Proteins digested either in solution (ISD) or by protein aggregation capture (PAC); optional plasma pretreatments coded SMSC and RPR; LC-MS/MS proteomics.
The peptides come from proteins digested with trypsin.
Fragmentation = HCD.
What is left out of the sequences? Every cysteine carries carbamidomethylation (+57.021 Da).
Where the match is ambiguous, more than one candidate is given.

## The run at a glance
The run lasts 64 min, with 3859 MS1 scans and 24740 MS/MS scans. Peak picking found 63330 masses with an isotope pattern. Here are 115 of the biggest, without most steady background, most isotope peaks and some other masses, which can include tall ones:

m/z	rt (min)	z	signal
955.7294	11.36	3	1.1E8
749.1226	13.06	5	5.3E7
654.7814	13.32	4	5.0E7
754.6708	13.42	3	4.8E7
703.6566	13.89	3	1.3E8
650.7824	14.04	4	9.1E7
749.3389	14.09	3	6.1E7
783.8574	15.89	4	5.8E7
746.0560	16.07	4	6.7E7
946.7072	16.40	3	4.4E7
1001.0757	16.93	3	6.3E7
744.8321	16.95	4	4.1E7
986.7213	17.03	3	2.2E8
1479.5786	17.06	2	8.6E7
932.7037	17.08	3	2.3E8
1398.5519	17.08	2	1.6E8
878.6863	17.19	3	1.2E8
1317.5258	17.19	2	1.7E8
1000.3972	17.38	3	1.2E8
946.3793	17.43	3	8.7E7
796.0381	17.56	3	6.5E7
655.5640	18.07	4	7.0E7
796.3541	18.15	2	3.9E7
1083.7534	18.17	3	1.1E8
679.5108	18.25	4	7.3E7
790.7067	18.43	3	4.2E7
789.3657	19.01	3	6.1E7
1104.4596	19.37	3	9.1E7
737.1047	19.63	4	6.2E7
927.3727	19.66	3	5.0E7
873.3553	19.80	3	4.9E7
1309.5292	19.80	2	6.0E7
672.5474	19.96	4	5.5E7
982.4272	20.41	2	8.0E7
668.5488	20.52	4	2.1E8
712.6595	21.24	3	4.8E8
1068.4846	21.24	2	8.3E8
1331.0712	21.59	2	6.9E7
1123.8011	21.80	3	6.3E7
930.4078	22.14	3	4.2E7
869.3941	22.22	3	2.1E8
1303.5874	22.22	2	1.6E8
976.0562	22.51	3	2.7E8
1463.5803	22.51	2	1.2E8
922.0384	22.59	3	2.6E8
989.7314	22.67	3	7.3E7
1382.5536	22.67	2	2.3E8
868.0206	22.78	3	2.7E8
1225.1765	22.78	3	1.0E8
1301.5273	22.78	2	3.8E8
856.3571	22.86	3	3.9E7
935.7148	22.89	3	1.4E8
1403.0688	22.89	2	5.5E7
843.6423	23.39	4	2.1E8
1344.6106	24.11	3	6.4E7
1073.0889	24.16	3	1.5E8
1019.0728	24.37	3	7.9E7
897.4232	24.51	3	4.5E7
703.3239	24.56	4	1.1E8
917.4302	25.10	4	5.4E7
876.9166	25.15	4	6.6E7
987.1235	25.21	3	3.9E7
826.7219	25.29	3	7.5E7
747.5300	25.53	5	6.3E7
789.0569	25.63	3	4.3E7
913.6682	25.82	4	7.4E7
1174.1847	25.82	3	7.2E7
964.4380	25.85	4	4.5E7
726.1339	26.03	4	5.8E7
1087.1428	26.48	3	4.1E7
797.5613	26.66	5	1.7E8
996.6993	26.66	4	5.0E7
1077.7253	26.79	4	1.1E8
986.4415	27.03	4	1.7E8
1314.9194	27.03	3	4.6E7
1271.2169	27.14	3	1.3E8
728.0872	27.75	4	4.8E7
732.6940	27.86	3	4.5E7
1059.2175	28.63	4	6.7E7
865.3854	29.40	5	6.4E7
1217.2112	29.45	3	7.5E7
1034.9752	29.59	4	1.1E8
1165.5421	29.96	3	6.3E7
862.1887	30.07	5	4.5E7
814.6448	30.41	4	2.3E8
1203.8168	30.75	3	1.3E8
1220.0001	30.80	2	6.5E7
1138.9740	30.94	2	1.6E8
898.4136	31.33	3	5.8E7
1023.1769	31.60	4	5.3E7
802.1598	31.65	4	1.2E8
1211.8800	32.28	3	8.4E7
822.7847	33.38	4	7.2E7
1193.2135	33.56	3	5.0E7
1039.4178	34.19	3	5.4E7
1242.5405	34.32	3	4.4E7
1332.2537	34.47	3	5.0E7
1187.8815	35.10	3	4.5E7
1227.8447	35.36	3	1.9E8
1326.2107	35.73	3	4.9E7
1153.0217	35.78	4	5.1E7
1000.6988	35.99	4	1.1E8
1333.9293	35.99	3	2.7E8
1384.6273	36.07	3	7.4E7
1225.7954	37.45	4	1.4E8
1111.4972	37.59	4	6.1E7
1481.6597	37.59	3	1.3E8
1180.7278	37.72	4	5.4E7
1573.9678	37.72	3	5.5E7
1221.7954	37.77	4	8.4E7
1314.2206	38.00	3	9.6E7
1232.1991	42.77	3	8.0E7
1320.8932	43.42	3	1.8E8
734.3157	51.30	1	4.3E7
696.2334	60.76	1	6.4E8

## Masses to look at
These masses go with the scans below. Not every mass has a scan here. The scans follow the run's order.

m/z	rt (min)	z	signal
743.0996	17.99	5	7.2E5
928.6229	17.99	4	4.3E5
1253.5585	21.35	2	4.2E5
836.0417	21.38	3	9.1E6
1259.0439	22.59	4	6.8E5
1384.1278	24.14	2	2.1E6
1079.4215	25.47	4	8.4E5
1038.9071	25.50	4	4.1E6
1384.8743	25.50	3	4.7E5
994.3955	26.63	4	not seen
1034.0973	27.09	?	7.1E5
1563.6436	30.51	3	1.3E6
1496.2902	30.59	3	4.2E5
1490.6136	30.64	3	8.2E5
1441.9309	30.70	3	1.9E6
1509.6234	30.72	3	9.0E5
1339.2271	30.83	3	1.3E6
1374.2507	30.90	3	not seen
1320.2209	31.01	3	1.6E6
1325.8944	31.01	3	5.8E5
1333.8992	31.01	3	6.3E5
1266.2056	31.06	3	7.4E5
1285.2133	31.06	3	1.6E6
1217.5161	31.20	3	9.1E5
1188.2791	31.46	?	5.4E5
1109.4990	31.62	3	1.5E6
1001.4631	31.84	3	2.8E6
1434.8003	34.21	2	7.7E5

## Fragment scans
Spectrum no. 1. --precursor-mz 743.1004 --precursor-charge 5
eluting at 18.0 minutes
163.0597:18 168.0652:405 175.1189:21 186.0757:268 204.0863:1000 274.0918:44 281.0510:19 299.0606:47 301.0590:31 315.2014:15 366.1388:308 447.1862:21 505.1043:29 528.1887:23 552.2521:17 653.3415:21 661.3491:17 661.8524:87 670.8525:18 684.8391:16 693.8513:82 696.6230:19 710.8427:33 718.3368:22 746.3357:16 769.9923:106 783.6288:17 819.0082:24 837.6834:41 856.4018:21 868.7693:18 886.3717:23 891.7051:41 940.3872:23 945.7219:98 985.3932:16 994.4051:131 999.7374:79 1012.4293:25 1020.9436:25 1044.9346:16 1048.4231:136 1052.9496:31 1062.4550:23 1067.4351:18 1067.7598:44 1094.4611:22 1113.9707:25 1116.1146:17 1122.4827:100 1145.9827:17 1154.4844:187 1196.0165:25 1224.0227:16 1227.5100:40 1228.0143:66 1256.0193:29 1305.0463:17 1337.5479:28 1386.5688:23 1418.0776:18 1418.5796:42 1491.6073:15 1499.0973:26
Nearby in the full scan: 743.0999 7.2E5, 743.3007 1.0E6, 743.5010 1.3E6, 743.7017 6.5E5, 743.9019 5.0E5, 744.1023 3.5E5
Assigned peaks:
y1 175.1189
y8 985.3932
b4 552.2521
b6 746.3357
b7++ 447.1862
a6 718.3368
oxonium HexNAc-2H2O 168.0652
oxonium HexNAc-H2O 186.0757
oxonium HexNAc 204.0863
oxonium HexHexNAc 366.1388
oxonium Hex2HexNAc 528.1887
Y1+++ 769.9923
Y2+++ 837.6834
Y2+Fuc+++ 886.3717
Y3+++ 891.7051
Y4+++ 945.7219
Y5+++ 999.7374
Y0++ 1052.9496
Y1++ 1154.4844
Y1+Fuc++ 1227.5100
Y2++ 1256.0193
Y4++ 1418.0776
Y5++ 1499.0973
Y1+Fuc++ M+1 1228.0143
Y4++ M+1 1418.5796
Best hit: RHEEGHM(+15.99)LN(+1606.59)CTCFGQGR
Match confidence: 90%

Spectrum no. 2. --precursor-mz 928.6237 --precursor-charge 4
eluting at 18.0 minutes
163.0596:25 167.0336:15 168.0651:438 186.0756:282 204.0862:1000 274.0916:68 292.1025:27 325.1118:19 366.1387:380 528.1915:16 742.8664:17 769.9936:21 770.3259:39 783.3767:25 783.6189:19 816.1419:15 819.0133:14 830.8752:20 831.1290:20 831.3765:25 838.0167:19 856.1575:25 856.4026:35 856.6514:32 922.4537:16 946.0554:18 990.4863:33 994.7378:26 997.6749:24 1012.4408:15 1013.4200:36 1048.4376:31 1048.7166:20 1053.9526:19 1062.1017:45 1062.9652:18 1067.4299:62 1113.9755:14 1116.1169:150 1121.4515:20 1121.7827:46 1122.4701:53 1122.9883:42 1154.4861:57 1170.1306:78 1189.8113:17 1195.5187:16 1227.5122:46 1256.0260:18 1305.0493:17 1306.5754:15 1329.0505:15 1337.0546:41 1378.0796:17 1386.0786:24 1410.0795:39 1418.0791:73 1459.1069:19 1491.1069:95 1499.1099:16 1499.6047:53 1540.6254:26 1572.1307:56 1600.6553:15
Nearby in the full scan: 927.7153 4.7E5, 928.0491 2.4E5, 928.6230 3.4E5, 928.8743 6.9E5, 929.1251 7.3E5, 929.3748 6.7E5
Assigned peaks: no ion series assigned
Best hit: not identified

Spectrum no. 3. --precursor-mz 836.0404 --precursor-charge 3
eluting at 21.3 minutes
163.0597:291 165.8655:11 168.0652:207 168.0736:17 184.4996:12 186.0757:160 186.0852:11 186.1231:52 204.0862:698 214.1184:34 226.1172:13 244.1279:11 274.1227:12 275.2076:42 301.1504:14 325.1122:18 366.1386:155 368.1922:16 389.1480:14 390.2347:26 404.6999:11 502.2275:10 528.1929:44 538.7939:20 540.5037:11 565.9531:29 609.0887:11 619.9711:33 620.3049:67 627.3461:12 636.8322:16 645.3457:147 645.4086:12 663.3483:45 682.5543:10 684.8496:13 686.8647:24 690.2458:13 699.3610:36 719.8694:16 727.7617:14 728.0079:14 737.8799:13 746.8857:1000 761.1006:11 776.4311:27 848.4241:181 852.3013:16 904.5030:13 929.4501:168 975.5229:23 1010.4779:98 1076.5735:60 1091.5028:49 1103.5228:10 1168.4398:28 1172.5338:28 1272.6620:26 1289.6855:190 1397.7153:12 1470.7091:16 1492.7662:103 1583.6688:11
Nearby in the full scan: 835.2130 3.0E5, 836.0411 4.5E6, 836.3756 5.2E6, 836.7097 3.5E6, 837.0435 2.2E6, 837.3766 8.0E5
Assigned peaks:
y2 275.2076
y3 390.2347
y5 663.3483
y6 776.4311
y8 975.5229
y9 1076.5735
y9++ 538.7939
b2 214.1184
b6 627.3461
y5-H2O 645.3457
b4-H2O 368.1922
a2 186.1231
oxonium HexNAc-2H2O 168.0652
oxonium HexNAc-H2O 186.0757
oxonium HexNAc 204.0862
oxonium HexHexNAc 366.1386
oxonium Hex2HexNAc 528.1929
Y2+++ 565.9531
Y3+++ 619.9711
Y5+++ 728.0079
Y1++ 746.8857
Y2++ 848.4241
Y3++ 929.4501
Y4++ 1010.4779
Y5++ 1091.5028
Y0 1289.6855
Y1 1492.7662
int. DK 244.1279
int. IC 274.1227
int. TAQ 301.1504
int. CID 389.1480
Y3+++ M+1 620.3049
Best hit: N(+1216.42)VTAQICIDKK
Match confidence: 90%

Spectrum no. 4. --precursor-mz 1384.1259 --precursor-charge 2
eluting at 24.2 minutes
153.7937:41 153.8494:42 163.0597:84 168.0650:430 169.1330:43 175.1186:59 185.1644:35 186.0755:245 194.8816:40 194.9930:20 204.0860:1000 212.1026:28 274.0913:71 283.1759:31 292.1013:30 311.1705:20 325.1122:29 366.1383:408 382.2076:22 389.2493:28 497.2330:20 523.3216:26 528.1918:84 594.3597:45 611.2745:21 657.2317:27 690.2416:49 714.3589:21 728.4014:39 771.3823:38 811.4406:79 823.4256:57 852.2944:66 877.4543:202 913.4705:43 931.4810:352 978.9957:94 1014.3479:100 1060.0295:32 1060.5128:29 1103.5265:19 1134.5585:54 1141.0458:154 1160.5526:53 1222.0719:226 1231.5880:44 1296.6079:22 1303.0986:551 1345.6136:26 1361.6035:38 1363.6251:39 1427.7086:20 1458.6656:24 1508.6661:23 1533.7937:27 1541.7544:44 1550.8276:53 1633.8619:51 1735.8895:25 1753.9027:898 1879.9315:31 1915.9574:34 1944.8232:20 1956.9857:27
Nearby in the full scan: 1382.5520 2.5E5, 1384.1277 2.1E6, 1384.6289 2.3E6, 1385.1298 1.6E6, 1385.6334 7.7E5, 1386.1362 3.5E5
Assigned peaks:
y1 175.1186
y3 389.2493
y6 728.4014
b6 523.3216
b7 594.3597
b10 823.4256
a2 185.1644
oxonium HexNAc-2H2O 168.0650
oxonium HexNAc-H2O 186.0755
oxonium HexNAc 204.0860
oxonium HexHexNAc 366.1383
oxonium Hex2HexNAc 528.1918
Y1++ 877.4543
Y2++ 978.9957
Y3++ 1060.0295
Y4++ 1141.0458
Y5++ 1222.0719
Y0 1550.8276
Y1 1753.9027
Y2 1956.9857
int. PN 212.1026
int. VGGP 311.1705
int. PVAGG 382.2076
int. PVAGGD 497.2330
Best hit: LVGGPVAGGDPNQTIR, glycosylated (about 1216 Da of glycan, composition uncertain)
Match confidence: 90%

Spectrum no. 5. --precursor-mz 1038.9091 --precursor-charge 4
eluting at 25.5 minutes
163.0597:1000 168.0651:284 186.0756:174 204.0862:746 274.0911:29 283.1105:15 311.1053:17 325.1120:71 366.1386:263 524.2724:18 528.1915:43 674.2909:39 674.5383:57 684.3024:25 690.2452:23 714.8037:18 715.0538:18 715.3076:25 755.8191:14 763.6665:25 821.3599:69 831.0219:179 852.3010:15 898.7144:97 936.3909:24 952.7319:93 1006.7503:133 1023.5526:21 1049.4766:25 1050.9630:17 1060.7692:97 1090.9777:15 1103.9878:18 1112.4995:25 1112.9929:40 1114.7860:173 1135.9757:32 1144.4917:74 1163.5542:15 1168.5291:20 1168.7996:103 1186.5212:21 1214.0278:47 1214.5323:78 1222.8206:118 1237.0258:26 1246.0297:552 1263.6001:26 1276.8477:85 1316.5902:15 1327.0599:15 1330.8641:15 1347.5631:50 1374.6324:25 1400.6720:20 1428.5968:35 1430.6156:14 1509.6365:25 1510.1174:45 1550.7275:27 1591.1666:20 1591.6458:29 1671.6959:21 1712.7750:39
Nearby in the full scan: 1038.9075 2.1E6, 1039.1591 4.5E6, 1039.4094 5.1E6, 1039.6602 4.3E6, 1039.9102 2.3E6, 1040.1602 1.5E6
Assigned peaks:
y4 524.2724
y5 684.3024
y6 821.3599
y7 936.3909
y8 1049.4766
y10 1263.6001
y11 1400.6720
b2 311.1053
a2 283.1105
oxonium HexNAc-2H2O 168.0651
oxonium HexNAc-H2O 186.0756
oxonium HexNAc 204.0862
oxonium HexHexNAc 366.1386
oxonium Hex2HexNAc 528.1915
Y2++++ 674.2909
Y3++++ 714.8037
Y1+++ 831.0219
Y2+++ 898.7144
Y3+++ 952.7319
Y4+++ 1006.7503
Y5+++ 1060.7692
Y0++ 1144.4917
Y1++ 1246.0297
Y2++ 1347.5631
Y3++ 1428.5968
Y4++ 1509.6365
Y2++++ M+1 674.5383
Y3++++ M+1 715.0538
Y3++++ M+2 715.3076
Best hit: M(+15.99)YNCTTTHTLLDHCTFEK carrying about 1865 Da of N-glycan of unsettled composition
Match confidence: 90%

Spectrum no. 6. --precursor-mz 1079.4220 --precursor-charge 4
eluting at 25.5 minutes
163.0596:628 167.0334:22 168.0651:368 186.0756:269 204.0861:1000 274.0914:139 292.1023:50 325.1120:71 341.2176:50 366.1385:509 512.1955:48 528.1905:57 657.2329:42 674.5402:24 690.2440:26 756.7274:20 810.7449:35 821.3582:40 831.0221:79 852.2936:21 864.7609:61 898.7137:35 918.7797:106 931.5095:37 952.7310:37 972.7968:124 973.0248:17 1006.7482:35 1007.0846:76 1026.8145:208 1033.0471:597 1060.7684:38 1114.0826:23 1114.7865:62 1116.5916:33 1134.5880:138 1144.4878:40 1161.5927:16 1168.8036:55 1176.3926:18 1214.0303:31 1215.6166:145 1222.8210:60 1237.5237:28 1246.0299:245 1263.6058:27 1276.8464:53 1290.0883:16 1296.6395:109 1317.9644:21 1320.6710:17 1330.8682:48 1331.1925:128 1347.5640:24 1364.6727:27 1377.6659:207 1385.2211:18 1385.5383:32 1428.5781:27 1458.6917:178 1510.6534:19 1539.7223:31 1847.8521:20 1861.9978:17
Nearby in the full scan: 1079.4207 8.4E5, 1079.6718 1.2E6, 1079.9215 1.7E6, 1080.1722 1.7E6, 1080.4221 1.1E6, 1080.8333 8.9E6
Assigned peaks: no ion series assigned
Best hit: unidentified

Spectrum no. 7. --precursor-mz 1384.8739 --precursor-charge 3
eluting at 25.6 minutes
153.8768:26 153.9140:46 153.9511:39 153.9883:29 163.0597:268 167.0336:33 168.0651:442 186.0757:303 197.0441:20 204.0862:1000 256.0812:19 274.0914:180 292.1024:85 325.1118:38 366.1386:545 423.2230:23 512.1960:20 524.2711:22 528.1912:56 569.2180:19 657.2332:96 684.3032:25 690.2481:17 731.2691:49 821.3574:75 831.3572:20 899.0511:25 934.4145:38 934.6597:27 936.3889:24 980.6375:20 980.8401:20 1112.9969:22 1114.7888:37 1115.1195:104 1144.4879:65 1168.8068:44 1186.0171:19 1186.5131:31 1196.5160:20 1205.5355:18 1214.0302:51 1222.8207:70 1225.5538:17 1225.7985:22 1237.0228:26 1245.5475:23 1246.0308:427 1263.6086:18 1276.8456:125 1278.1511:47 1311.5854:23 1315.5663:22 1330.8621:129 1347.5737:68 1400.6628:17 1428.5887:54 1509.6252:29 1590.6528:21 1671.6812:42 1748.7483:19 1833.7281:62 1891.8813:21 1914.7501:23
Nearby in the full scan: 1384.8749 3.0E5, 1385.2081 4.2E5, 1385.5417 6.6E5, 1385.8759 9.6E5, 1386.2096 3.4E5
Assigned peaks:
y3 423.2230
y4 524.2711
y5 684.3032
y6 821.3574
y7 936.3889
y10 1263.6086
y11 1400.6628
oxonium HexNAc-2H2O 168.0651
oxonium HexNAc-H2O 186.0757
oxonium HexNAc 204.0862
oxonium HexHexNAc 366.1386
oxonium Hex2HexNAc 528.1912
Y0++ 1144.4879
Y1++ 1246.0308
Y2++ 1347.5737
Y3++ 1428.5887
Y4++ 1509.6252
Y5++ 1590.6528
Best hit: M(+15.99)YNCTTTHTLLDHCTFEK carrying about 1865 Da of N-glycan of unsettled composition
Match confidence: 90%

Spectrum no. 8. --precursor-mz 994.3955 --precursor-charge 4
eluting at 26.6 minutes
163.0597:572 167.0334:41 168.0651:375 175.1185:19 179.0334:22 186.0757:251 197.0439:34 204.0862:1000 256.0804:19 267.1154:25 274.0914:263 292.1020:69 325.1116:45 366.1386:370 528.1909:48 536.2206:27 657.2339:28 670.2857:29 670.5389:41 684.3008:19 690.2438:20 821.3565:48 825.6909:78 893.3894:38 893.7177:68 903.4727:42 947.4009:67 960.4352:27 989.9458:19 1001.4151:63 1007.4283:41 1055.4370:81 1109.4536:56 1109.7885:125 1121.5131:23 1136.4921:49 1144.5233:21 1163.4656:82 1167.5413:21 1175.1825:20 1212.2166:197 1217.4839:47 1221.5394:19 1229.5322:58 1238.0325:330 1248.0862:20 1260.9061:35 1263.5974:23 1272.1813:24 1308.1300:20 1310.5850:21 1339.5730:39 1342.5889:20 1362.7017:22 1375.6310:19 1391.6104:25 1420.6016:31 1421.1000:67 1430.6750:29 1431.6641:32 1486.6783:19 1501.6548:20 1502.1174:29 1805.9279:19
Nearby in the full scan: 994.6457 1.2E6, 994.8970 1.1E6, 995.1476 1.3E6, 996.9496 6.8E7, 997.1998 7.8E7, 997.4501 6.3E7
Assigned peaks: no ion series assigned
Best hit: no confident match

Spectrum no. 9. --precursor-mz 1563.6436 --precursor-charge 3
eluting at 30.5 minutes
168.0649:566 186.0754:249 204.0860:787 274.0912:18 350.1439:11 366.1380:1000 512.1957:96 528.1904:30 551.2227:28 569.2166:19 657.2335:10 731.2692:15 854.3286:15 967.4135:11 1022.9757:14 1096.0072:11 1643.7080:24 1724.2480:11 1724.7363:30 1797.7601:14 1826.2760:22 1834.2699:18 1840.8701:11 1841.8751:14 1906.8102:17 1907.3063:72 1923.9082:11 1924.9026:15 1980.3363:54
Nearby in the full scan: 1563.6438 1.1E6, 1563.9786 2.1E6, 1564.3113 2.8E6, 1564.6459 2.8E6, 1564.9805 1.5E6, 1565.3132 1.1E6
Assigned peaks: no ion series assigned
Best hit: no reliable match

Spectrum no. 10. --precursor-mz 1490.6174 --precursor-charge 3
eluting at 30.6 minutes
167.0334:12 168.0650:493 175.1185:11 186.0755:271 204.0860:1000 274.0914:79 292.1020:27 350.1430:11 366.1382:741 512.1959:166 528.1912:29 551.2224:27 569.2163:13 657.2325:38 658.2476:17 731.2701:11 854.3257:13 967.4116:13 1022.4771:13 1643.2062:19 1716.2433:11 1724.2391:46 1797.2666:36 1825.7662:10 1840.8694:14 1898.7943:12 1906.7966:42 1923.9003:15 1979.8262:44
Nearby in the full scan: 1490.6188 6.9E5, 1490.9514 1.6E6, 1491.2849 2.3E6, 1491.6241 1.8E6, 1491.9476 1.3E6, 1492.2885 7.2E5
Assigned peaks:
y1 175.1185
y4 551.2224
y7 854.3257
y8 967.4116
oxonium HexNAc-2H2O 168.0650
oxonium HexNAc-H2O 186.0755
oxonium HexNAc 204.0860
oxonium NeuAc-H2O 274.0914
oxonium NeuAc 292.1020
oxonium HexHexNAc 366.1382
oxonium HexHexNAcFuc 512.1959
oxonium Hex2HexNAc 528.1912
oxonium HexHexNAcNeuAc 657.2325
Y1++ 1022.4771
Y0 1840.8694
Best hit: YLPVN(+2627.95)SSLLTSDCSER picked at isotope +1
Match confidence: 90%

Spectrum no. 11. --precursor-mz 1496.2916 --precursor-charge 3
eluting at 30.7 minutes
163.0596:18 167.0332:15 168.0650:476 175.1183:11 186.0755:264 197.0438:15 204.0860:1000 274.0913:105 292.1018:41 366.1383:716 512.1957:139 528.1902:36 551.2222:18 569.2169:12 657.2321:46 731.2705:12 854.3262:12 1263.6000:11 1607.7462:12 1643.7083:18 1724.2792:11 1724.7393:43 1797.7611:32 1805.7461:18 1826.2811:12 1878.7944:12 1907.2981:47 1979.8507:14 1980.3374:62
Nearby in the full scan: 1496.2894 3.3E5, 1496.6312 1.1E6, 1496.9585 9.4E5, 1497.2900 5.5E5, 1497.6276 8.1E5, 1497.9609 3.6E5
Assigned peaks: no ion series assigned
Best hit: none found

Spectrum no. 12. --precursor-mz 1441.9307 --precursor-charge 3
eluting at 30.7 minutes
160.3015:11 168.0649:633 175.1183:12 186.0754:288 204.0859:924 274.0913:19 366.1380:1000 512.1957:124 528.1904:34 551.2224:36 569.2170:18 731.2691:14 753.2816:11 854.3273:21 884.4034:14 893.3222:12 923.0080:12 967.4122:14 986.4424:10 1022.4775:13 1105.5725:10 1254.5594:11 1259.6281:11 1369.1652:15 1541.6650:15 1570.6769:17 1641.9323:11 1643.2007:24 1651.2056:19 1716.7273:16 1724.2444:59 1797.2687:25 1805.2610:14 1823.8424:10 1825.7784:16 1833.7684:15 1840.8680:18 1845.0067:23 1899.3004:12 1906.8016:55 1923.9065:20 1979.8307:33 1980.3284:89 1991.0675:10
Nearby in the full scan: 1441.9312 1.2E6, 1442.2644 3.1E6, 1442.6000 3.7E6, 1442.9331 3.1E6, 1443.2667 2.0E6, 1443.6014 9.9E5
Assigned peaks:
y1 175.1183
y4 551.2224
y6 753.2816
y7 854.3273
y8 967.4122
y11 1254.5594
oxonium HexNAc-2H2O 168.0649
oxonium HexNAc-H2O 186.0754
oxonium HexNAc 204.0859
oxonium HexHexNAc 366.1380
oxonium HexHexNAcFuc 512.1957
oxonium Hex2HexNAc 528.1904
Y1++ 1022.4775
Y0 1840.8680
Best hit: YLPVNSSLLTSDCSER with an N-glycan of about 2483 Da, composition not settled
Match confidence: 90%

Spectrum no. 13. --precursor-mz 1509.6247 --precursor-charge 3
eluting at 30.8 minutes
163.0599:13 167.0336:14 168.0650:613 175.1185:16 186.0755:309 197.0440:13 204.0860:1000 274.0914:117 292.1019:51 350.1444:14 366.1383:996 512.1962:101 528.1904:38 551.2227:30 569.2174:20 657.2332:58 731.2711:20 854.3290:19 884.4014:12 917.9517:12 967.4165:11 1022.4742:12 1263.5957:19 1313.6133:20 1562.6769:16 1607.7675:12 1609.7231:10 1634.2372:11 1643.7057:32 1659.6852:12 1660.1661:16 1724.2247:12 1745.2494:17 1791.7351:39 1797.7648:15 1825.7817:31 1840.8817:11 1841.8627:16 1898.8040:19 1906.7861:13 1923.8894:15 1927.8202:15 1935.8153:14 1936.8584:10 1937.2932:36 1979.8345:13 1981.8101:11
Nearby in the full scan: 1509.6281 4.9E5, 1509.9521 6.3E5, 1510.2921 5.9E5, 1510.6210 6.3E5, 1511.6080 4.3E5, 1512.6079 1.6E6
Assigned peaks:
y1 175.1185
y4 551.2227
y7 854.3290
y8 967.4165
oxonium HexNAc-2H2O 168.0650
oxonium HexNAc-H2O 186.0755
oxonium HexNAc 204.0860
oxonium HexHexNAc 366.1383
oxonium HexHexNAcFuc 512.1962
oxonium Hex2HexNAc 528.1904
Y1++ 1022.4742
Y0 1840.8817
Best hit: YLPVNSSLLTSDCSER, glycosylated (about 2686 Da of glycan, composition uncertain)
Match confidence: 90%

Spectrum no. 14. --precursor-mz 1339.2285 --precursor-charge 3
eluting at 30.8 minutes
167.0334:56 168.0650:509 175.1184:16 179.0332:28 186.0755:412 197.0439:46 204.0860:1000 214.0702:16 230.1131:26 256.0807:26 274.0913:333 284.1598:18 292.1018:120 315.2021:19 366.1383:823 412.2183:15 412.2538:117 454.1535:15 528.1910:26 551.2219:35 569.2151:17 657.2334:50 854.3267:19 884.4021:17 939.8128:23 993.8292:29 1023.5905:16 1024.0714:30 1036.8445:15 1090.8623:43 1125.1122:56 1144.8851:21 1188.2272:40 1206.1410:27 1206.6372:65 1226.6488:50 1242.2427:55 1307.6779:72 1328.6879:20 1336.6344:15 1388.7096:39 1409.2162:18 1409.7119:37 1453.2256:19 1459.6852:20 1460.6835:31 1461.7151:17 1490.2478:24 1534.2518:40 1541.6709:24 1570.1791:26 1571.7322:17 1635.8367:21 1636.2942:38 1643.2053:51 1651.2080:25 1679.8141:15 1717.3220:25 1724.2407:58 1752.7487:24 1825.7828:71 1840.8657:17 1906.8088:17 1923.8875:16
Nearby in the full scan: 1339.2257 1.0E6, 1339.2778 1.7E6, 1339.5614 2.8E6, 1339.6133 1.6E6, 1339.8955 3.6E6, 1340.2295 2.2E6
Assigned peaks: no ion series assigned
Best hit: not identified

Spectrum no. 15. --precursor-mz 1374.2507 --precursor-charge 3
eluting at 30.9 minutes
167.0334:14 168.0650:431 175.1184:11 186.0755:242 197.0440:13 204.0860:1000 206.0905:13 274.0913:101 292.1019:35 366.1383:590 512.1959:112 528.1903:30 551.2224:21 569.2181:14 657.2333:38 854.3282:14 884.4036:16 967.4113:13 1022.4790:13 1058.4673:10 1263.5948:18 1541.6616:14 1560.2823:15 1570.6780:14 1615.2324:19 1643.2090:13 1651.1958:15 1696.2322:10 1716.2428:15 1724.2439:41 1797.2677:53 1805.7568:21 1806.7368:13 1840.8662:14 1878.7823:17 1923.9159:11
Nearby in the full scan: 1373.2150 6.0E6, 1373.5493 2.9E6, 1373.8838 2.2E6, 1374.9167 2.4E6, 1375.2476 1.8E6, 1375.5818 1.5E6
Assigned peaks:
y1 175.1184
y4 551.2224
y7 854.3282
y8 967.4113
oxonium HexNAc-2H2O 168.0650
oxonium HexNAc-H2O 186.0755
oxonium HexNAc 204.0860
oxonium HexHexNAc 366.1383
oxonium HexHexNAcFuc 512.1959
oxonium Hex2HexNAc 528.1903
Y1++ 1022.4790
Y0 1840.8662
Best hit: YLPVNSSLLTSDCSER plus an N-glycan near 2280 Da; its composition is open
Match confidence: 90%

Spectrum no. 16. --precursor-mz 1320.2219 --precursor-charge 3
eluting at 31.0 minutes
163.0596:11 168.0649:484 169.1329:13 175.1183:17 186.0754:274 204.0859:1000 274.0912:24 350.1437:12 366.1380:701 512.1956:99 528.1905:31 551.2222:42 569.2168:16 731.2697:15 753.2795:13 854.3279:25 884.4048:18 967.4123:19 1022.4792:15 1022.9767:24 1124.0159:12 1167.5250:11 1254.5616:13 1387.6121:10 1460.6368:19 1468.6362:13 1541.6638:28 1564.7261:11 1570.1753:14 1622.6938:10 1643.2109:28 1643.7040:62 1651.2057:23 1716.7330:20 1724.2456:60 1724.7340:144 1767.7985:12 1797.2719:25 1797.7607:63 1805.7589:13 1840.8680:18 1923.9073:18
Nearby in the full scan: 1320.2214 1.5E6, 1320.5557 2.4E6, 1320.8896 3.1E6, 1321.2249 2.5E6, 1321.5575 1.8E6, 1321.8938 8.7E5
Assigned peaks:
y1 175.1183
y4 551.2222
y6 753.2795
y7 854.3279
y8 967.4123
y10 1167.5250
y11 1254.5616
y14 1564.7261
oxonium HexNAc-2H2O 168.0649
oxonium HexNAc-H2O 186.0754
oxonium HexNAc 204.0859
oxonium HexHexNAc 366.1380
oxonium HexHexNAcFuc 512.1956
oxonium Hex2HexNAc 528.1905
Y1++ 1022.4792
Y2++ 1124.0159
Y0 1840.8680
Y1++ M+1 1022.9767
Best hit: YLPVNSSLLTSDCSER, glycosylated (about 2118 Da of glycan, composition uncertain)
Match confidence: 90%

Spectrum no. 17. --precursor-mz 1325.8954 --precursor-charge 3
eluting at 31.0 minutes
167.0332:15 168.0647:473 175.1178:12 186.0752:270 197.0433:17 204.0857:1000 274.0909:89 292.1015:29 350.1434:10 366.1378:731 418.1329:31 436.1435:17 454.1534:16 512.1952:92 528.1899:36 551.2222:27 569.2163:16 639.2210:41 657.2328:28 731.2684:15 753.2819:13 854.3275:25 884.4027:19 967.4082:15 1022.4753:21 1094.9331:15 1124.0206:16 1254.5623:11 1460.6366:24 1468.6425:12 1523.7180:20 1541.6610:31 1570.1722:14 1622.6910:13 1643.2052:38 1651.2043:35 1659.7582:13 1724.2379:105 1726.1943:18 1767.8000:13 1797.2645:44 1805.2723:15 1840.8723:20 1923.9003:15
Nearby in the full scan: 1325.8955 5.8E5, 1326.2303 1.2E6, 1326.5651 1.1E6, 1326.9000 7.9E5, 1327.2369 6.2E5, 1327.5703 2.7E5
Assigned peaks:
y1 175.1178
y4 551.2222
y6 753.2819
y7 854.3275
y8 967.4082
y11 1254.5623
oxonium HexNAc-2H2O 168.0647
oxonium HexNAc-H2O 186.0752
oxonium HexNAc 204.0857
oxonium HexHexNAc 366.1378
oxonium HexHexNAcFuc 512.1952
oxonium Hex2HexNAc 528.1899
Y1++ 1022.4753
Y2++ 1124.0206
Y0 1840.8723
Best hit: YLPVNSSLLTSDCSER plus an N-glycan near 2134 Da; its composition is open, taking the precursor as the M+1 isotope peak
Match confidence: 90%

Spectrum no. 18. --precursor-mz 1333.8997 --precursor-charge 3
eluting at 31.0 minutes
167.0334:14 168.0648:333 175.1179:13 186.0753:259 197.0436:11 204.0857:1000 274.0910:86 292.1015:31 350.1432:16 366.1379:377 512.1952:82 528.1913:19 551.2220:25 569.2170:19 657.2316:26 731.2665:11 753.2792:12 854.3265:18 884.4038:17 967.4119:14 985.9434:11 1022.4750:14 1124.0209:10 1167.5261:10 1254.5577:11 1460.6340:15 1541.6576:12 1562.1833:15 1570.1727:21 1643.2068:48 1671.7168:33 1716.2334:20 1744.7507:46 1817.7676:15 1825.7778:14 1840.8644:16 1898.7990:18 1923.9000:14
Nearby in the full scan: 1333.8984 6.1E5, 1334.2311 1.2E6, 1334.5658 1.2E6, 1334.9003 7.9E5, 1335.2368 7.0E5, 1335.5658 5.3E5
Assigned peaks:
y1 175.1179
y4 551.2220
y6 753.2792
y7 854.3265
y8 967.4119
y10 1167.5261
y11 1254.5577
oxonium HexNAc-2H2O 168.0648
oxonium HexNAc-H2O 186.0753
oxonium HexNAc 204.0857
oxonium HexHexNAc 366.1379
oxonium HexHexNAcFuc 512.1952
oxonium Hex2HexNAc 528.1913
Y1++ 1022.4750
Y2++ 1124.0209
Y0 1840.8644
Best hit: YLPVNSSLLTSDCSER, glycosylated (about 2159 Da of glycan, composition uncertain)
Match confidence: 90%

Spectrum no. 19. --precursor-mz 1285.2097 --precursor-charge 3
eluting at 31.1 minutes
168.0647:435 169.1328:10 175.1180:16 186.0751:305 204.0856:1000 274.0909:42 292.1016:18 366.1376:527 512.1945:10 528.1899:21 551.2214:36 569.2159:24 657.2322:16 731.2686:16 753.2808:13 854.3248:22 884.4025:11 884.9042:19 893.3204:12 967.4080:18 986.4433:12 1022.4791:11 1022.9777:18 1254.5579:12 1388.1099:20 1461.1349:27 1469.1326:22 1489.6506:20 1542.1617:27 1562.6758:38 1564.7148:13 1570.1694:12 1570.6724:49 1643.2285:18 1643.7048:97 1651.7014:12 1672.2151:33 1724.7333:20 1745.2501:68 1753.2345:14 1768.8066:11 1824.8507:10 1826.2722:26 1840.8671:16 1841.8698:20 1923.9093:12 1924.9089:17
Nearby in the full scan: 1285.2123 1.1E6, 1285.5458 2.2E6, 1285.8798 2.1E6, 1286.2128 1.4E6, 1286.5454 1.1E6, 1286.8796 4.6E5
Assigned peaks:
y1 175.1180
y4 551.2214
y6 753.2808
y7 854.3248
y8 967.4080
y11 1254.5579
y14 1564.7148
oxonium HexNAc-2H2O 168.0647
oxonium HexNAc-H2O 186.0751
oxonium HexNAc 204.0856
oxonium HexHexNAc 366.1376
oxonium HexHexNAcFuc 512.1945
oxonium Hex2HexNAc 528.1899
Y1++ 1022.4791
Y0 1840.8671
Y1++ M+1 1022.9777
Y0 M+1 1841.8698
Best hit: YLPVNSSLLTSDCSER carrying about 2013 Da of N-glycan of unsettled composition
Match confidence: 90%

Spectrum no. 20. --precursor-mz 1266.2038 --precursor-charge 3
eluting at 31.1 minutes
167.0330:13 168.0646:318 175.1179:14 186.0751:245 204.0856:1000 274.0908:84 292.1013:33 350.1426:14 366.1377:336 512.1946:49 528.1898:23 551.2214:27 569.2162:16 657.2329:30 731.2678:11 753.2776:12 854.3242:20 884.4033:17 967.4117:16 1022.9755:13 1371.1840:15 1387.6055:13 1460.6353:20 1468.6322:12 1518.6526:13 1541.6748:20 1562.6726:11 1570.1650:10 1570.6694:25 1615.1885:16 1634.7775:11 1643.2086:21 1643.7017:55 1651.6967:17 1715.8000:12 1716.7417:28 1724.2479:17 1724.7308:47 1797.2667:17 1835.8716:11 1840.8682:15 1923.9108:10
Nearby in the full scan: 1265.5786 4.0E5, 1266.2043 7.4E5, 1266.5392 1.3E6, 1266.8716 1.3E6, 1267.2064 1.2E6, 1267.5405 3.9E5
Assigned peaks: no ion series assigned
Best hit: unidentified

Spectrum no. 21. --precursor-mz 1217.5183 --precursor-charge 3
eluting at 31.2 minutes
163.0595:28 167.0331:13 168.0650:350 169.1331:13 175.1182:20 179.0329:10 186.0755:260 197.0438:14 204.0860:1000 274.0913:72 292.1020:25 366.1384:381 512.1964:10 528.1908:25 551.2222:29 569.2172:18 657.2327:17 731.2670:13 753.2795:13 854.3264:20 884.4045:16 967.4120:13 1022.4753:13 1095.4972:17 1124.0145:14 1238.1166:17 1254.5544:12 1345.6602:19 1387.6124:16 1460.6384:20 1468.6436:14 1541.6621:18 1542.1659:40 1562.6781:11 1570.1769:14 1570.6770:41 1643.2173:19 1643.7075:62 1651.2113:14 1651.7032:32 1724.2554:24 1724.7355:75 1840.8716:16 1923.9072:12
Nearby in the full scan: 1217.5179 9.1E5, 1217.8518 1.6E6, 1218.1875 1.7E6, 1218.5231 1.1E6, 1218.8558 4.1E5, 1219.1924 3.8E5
Assigned peaks:
y1 175.1182
y4 551.2222
y6 753.2795
y7 854.3264
y8 967.4120
y11 1254.5544
oxonium HexNAc-2H2O 168.0650
oxonium HexNAc-H2O 186.0755
oxonium HexNAc 204.0860
oxonium HexHexNAc 366.1384
oxonium HexHexNAcFuc 512.1964
oxonium Hex2HexNAc 528.1908
Y1++ 1022.4753
Y1+Fuc++ 1095.4972
Y2++ 1124.0145
Y0 1840.8716
Best hit: YLPVNSSLLTSDCSER carrying about 1810 Da of N-glycan of unsettled composition
Match confidence: 90%

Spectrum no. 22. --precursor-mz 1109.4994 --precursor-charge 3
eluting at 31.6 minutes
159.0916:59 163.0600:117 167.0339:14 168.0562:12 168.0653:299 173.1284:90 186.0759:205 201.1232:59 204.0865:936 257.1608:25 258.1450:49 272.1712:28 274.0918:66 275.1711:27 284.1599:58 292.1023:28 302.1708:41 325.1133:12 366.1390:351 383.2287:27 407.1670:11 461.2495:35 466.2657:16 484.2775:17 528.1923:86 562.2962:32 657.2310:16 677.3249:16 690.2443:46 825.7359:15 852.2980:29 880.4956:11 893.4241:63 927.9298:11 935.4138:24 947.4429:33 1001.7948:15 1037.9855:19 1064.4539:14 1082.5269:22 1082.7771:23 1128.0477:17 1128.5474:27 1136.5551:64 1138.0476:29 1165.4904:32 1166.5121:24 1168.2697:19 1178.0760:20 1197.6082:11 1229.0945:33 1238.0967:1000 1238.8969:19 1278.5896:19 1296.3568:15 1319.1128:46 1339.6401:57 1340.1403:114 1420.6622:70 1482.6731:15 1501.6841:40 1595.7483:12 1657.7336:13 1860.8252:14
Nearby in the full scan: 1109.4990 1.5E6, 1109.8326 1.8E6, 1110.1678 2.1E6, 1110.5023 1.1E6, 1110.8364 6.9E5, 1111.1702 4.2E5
Assigned peaks:
y2 275.1711
y3 461.2495
y4 562.2962
y5 677.3249
y7 935.4138
y8 1064.4539
y9 1165.4904
y10 1278.5896
y14 1657.7336
b2 201.1232
b3 302.1708
b9 880.4956
y2-H2O 257.1608
y2-NH3 258.1450
y16-NH3++ 927.9298
b3-H2O 284.1599
b4-H2O 383.2287
b5-H2O 484.2775
a2 173.1284
oxonium HexNAc-2H2O 168.0653
oxonium HexNAc-H2O 186.0759
oxonium HexNAc 204.0865
oxonium HexHexNAc 366.1390
oxonium Hex2HexNAc 528.1923
Y1+++ 825.7359
Y2+++ 893.4241
Y3+++ 947.4429
Y0++ 1136.5551
Y1++ 1238.0967
Y2++ 1339.6401
Y3++ 1420.6622
Y4++ 1501.6841
immonium W 159.0916
Y2++ M+1 1340.1403
Best hit: SITVTLGAHNITEEEDTWQK plus an N-glycan near 1054 Da; its composition is open
Match confidence: 90%

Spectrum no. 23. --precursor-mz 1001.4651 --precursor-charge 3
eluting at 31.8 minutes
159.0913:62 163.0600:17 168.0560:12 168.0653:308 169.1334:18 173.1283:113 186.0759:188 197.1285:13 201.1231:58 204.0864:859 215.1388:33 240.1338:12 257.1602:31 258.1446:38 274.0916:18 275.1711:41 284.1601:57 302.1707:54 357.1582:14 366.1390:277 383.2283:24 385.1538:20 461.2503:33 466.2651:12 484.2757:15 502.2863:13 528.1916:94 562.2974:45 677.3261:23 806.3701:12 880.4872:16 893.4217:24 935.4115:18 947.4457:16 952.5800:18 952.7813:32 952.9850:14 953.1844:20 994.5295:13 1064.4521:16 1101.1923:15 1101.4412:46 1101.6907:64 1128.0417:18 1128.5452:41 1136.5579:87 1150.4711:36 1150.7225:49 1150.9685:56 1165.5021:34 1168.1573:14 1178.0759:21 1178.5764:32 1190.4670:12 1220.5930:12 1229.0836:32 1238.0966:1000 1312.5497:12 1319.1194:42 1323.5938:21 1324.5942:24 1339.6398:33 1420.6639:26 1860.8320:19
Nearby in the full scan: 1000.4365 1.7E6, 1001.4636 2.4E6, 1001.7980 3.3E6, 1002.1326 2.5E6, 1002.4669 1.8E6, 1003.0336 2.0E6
Assigned peaks:
y2 275.1711
y3 461.2503
y4 562.2974
y5 677.3261
y6 806.3701
y7 935.4115
y8 1064.4521
y9 1165.5021
b2 201.1231
b3 302.1707
b5 502.2863
b9 880.4872
b10 994.5295
y2-H2O 257.1602
y2-NH3 258.1446
b3-H2O 284.1601
b4-H2O 383.2283
b5-H2O 484.2757
a2 173.1283
oxonium HexNAc-2H2O 168.0653
oxonium HexNAc-H2O 186.0759
oxonium HexNAc 204.0864
oxonium HexHexNAc 366.1390
oxonium Hex2HexNAc 528.1916
Y2+++ 893.4217
Y3+++ 947.4457
Y0++ 1136.5579
Y1++ 1238.0966
Y2++ 1339.6398
Y3++ 1420.6639
int. IT-H2O 197.1285
int. IT 215.1388
immonium W 159.0913
Best hit: SITVTLGAHN(+730.26)ITEEEDTWQK
Match confidence: 90%

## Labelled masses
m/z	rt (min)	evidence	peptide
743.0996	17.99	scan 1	RHEEGHM(+15.99)LN(+1606.59)CTCFGQGR
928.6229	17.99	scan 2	unknown
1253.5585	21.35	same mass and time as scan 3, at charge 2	N(+1216.42)VTAQICIDKK
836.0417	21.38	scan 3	N(+1216.42)VTAQICIDKK
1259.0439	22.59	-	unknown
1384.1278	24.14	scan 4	LVGGPVAGGDPNQTIR plus an N-glycan near 1216 Da; its composition is open
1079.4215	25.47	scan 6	unknown
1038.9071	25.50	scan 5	M(+15.99)YNCTTTHTLLDHCTFEK with an N-glycan of about 1865 Da, composition not settled
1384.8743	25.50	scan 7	M(+15.99)YNCTTTHTLLDHCTFEK plus an N-glycan near 1865 Da; its composition is open
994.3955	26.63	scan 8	unknown
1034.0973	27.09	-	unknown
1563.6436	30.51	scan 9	unknown
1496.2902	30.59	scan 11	unknown
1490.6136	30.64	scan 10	YLPVN(+2627.95)SSLLTSDCSER picked at isotope +1
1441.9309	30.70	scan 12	YLPVNSSLLTSDCSER carrying about 2483 Da of N-glycan of unsettled composition
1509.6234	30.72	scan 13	YLPVNSSLLTSDCSER plus an N-glycan near 2686 Da; its composition is open
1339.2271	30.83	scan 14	unknown
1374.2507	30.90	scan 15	YLPVNSSLLTSDCSER plus an N-glycan near 2280 Da; its composition is open
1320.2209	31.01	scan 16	YLPVNSSLLTSDCSER, glycosylated (about 2118 Da of glycan, composition uncertain)
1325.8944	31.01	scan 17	YLPVNSSLLTSDCSER with an N-glycan of about 2134 Da, composition not settled, taking the precursor as the M+1 isotope peak
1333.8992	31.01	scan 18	YLPVNSSLLTSDCSER plus an N-glycan near 2159 Da; its composition is open
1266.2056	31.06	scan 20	unknown
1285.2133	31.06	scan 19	YLPVNSSLLTSDCSER with an N-glycan of about 2013 Da, composition not settled
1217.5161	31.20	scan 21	YLPVNSSLLTSDCSER carrying about 1810 Da of N-glycan of unsettled composition
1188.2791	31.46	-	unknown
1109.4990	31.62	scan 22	SITVTLGAHNITEEEDTWQK with an N-glycan of about 1054 Da, composition not settled
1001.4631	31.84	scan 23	SITVTLGAHN(+730.26)ITEEEDTWQK
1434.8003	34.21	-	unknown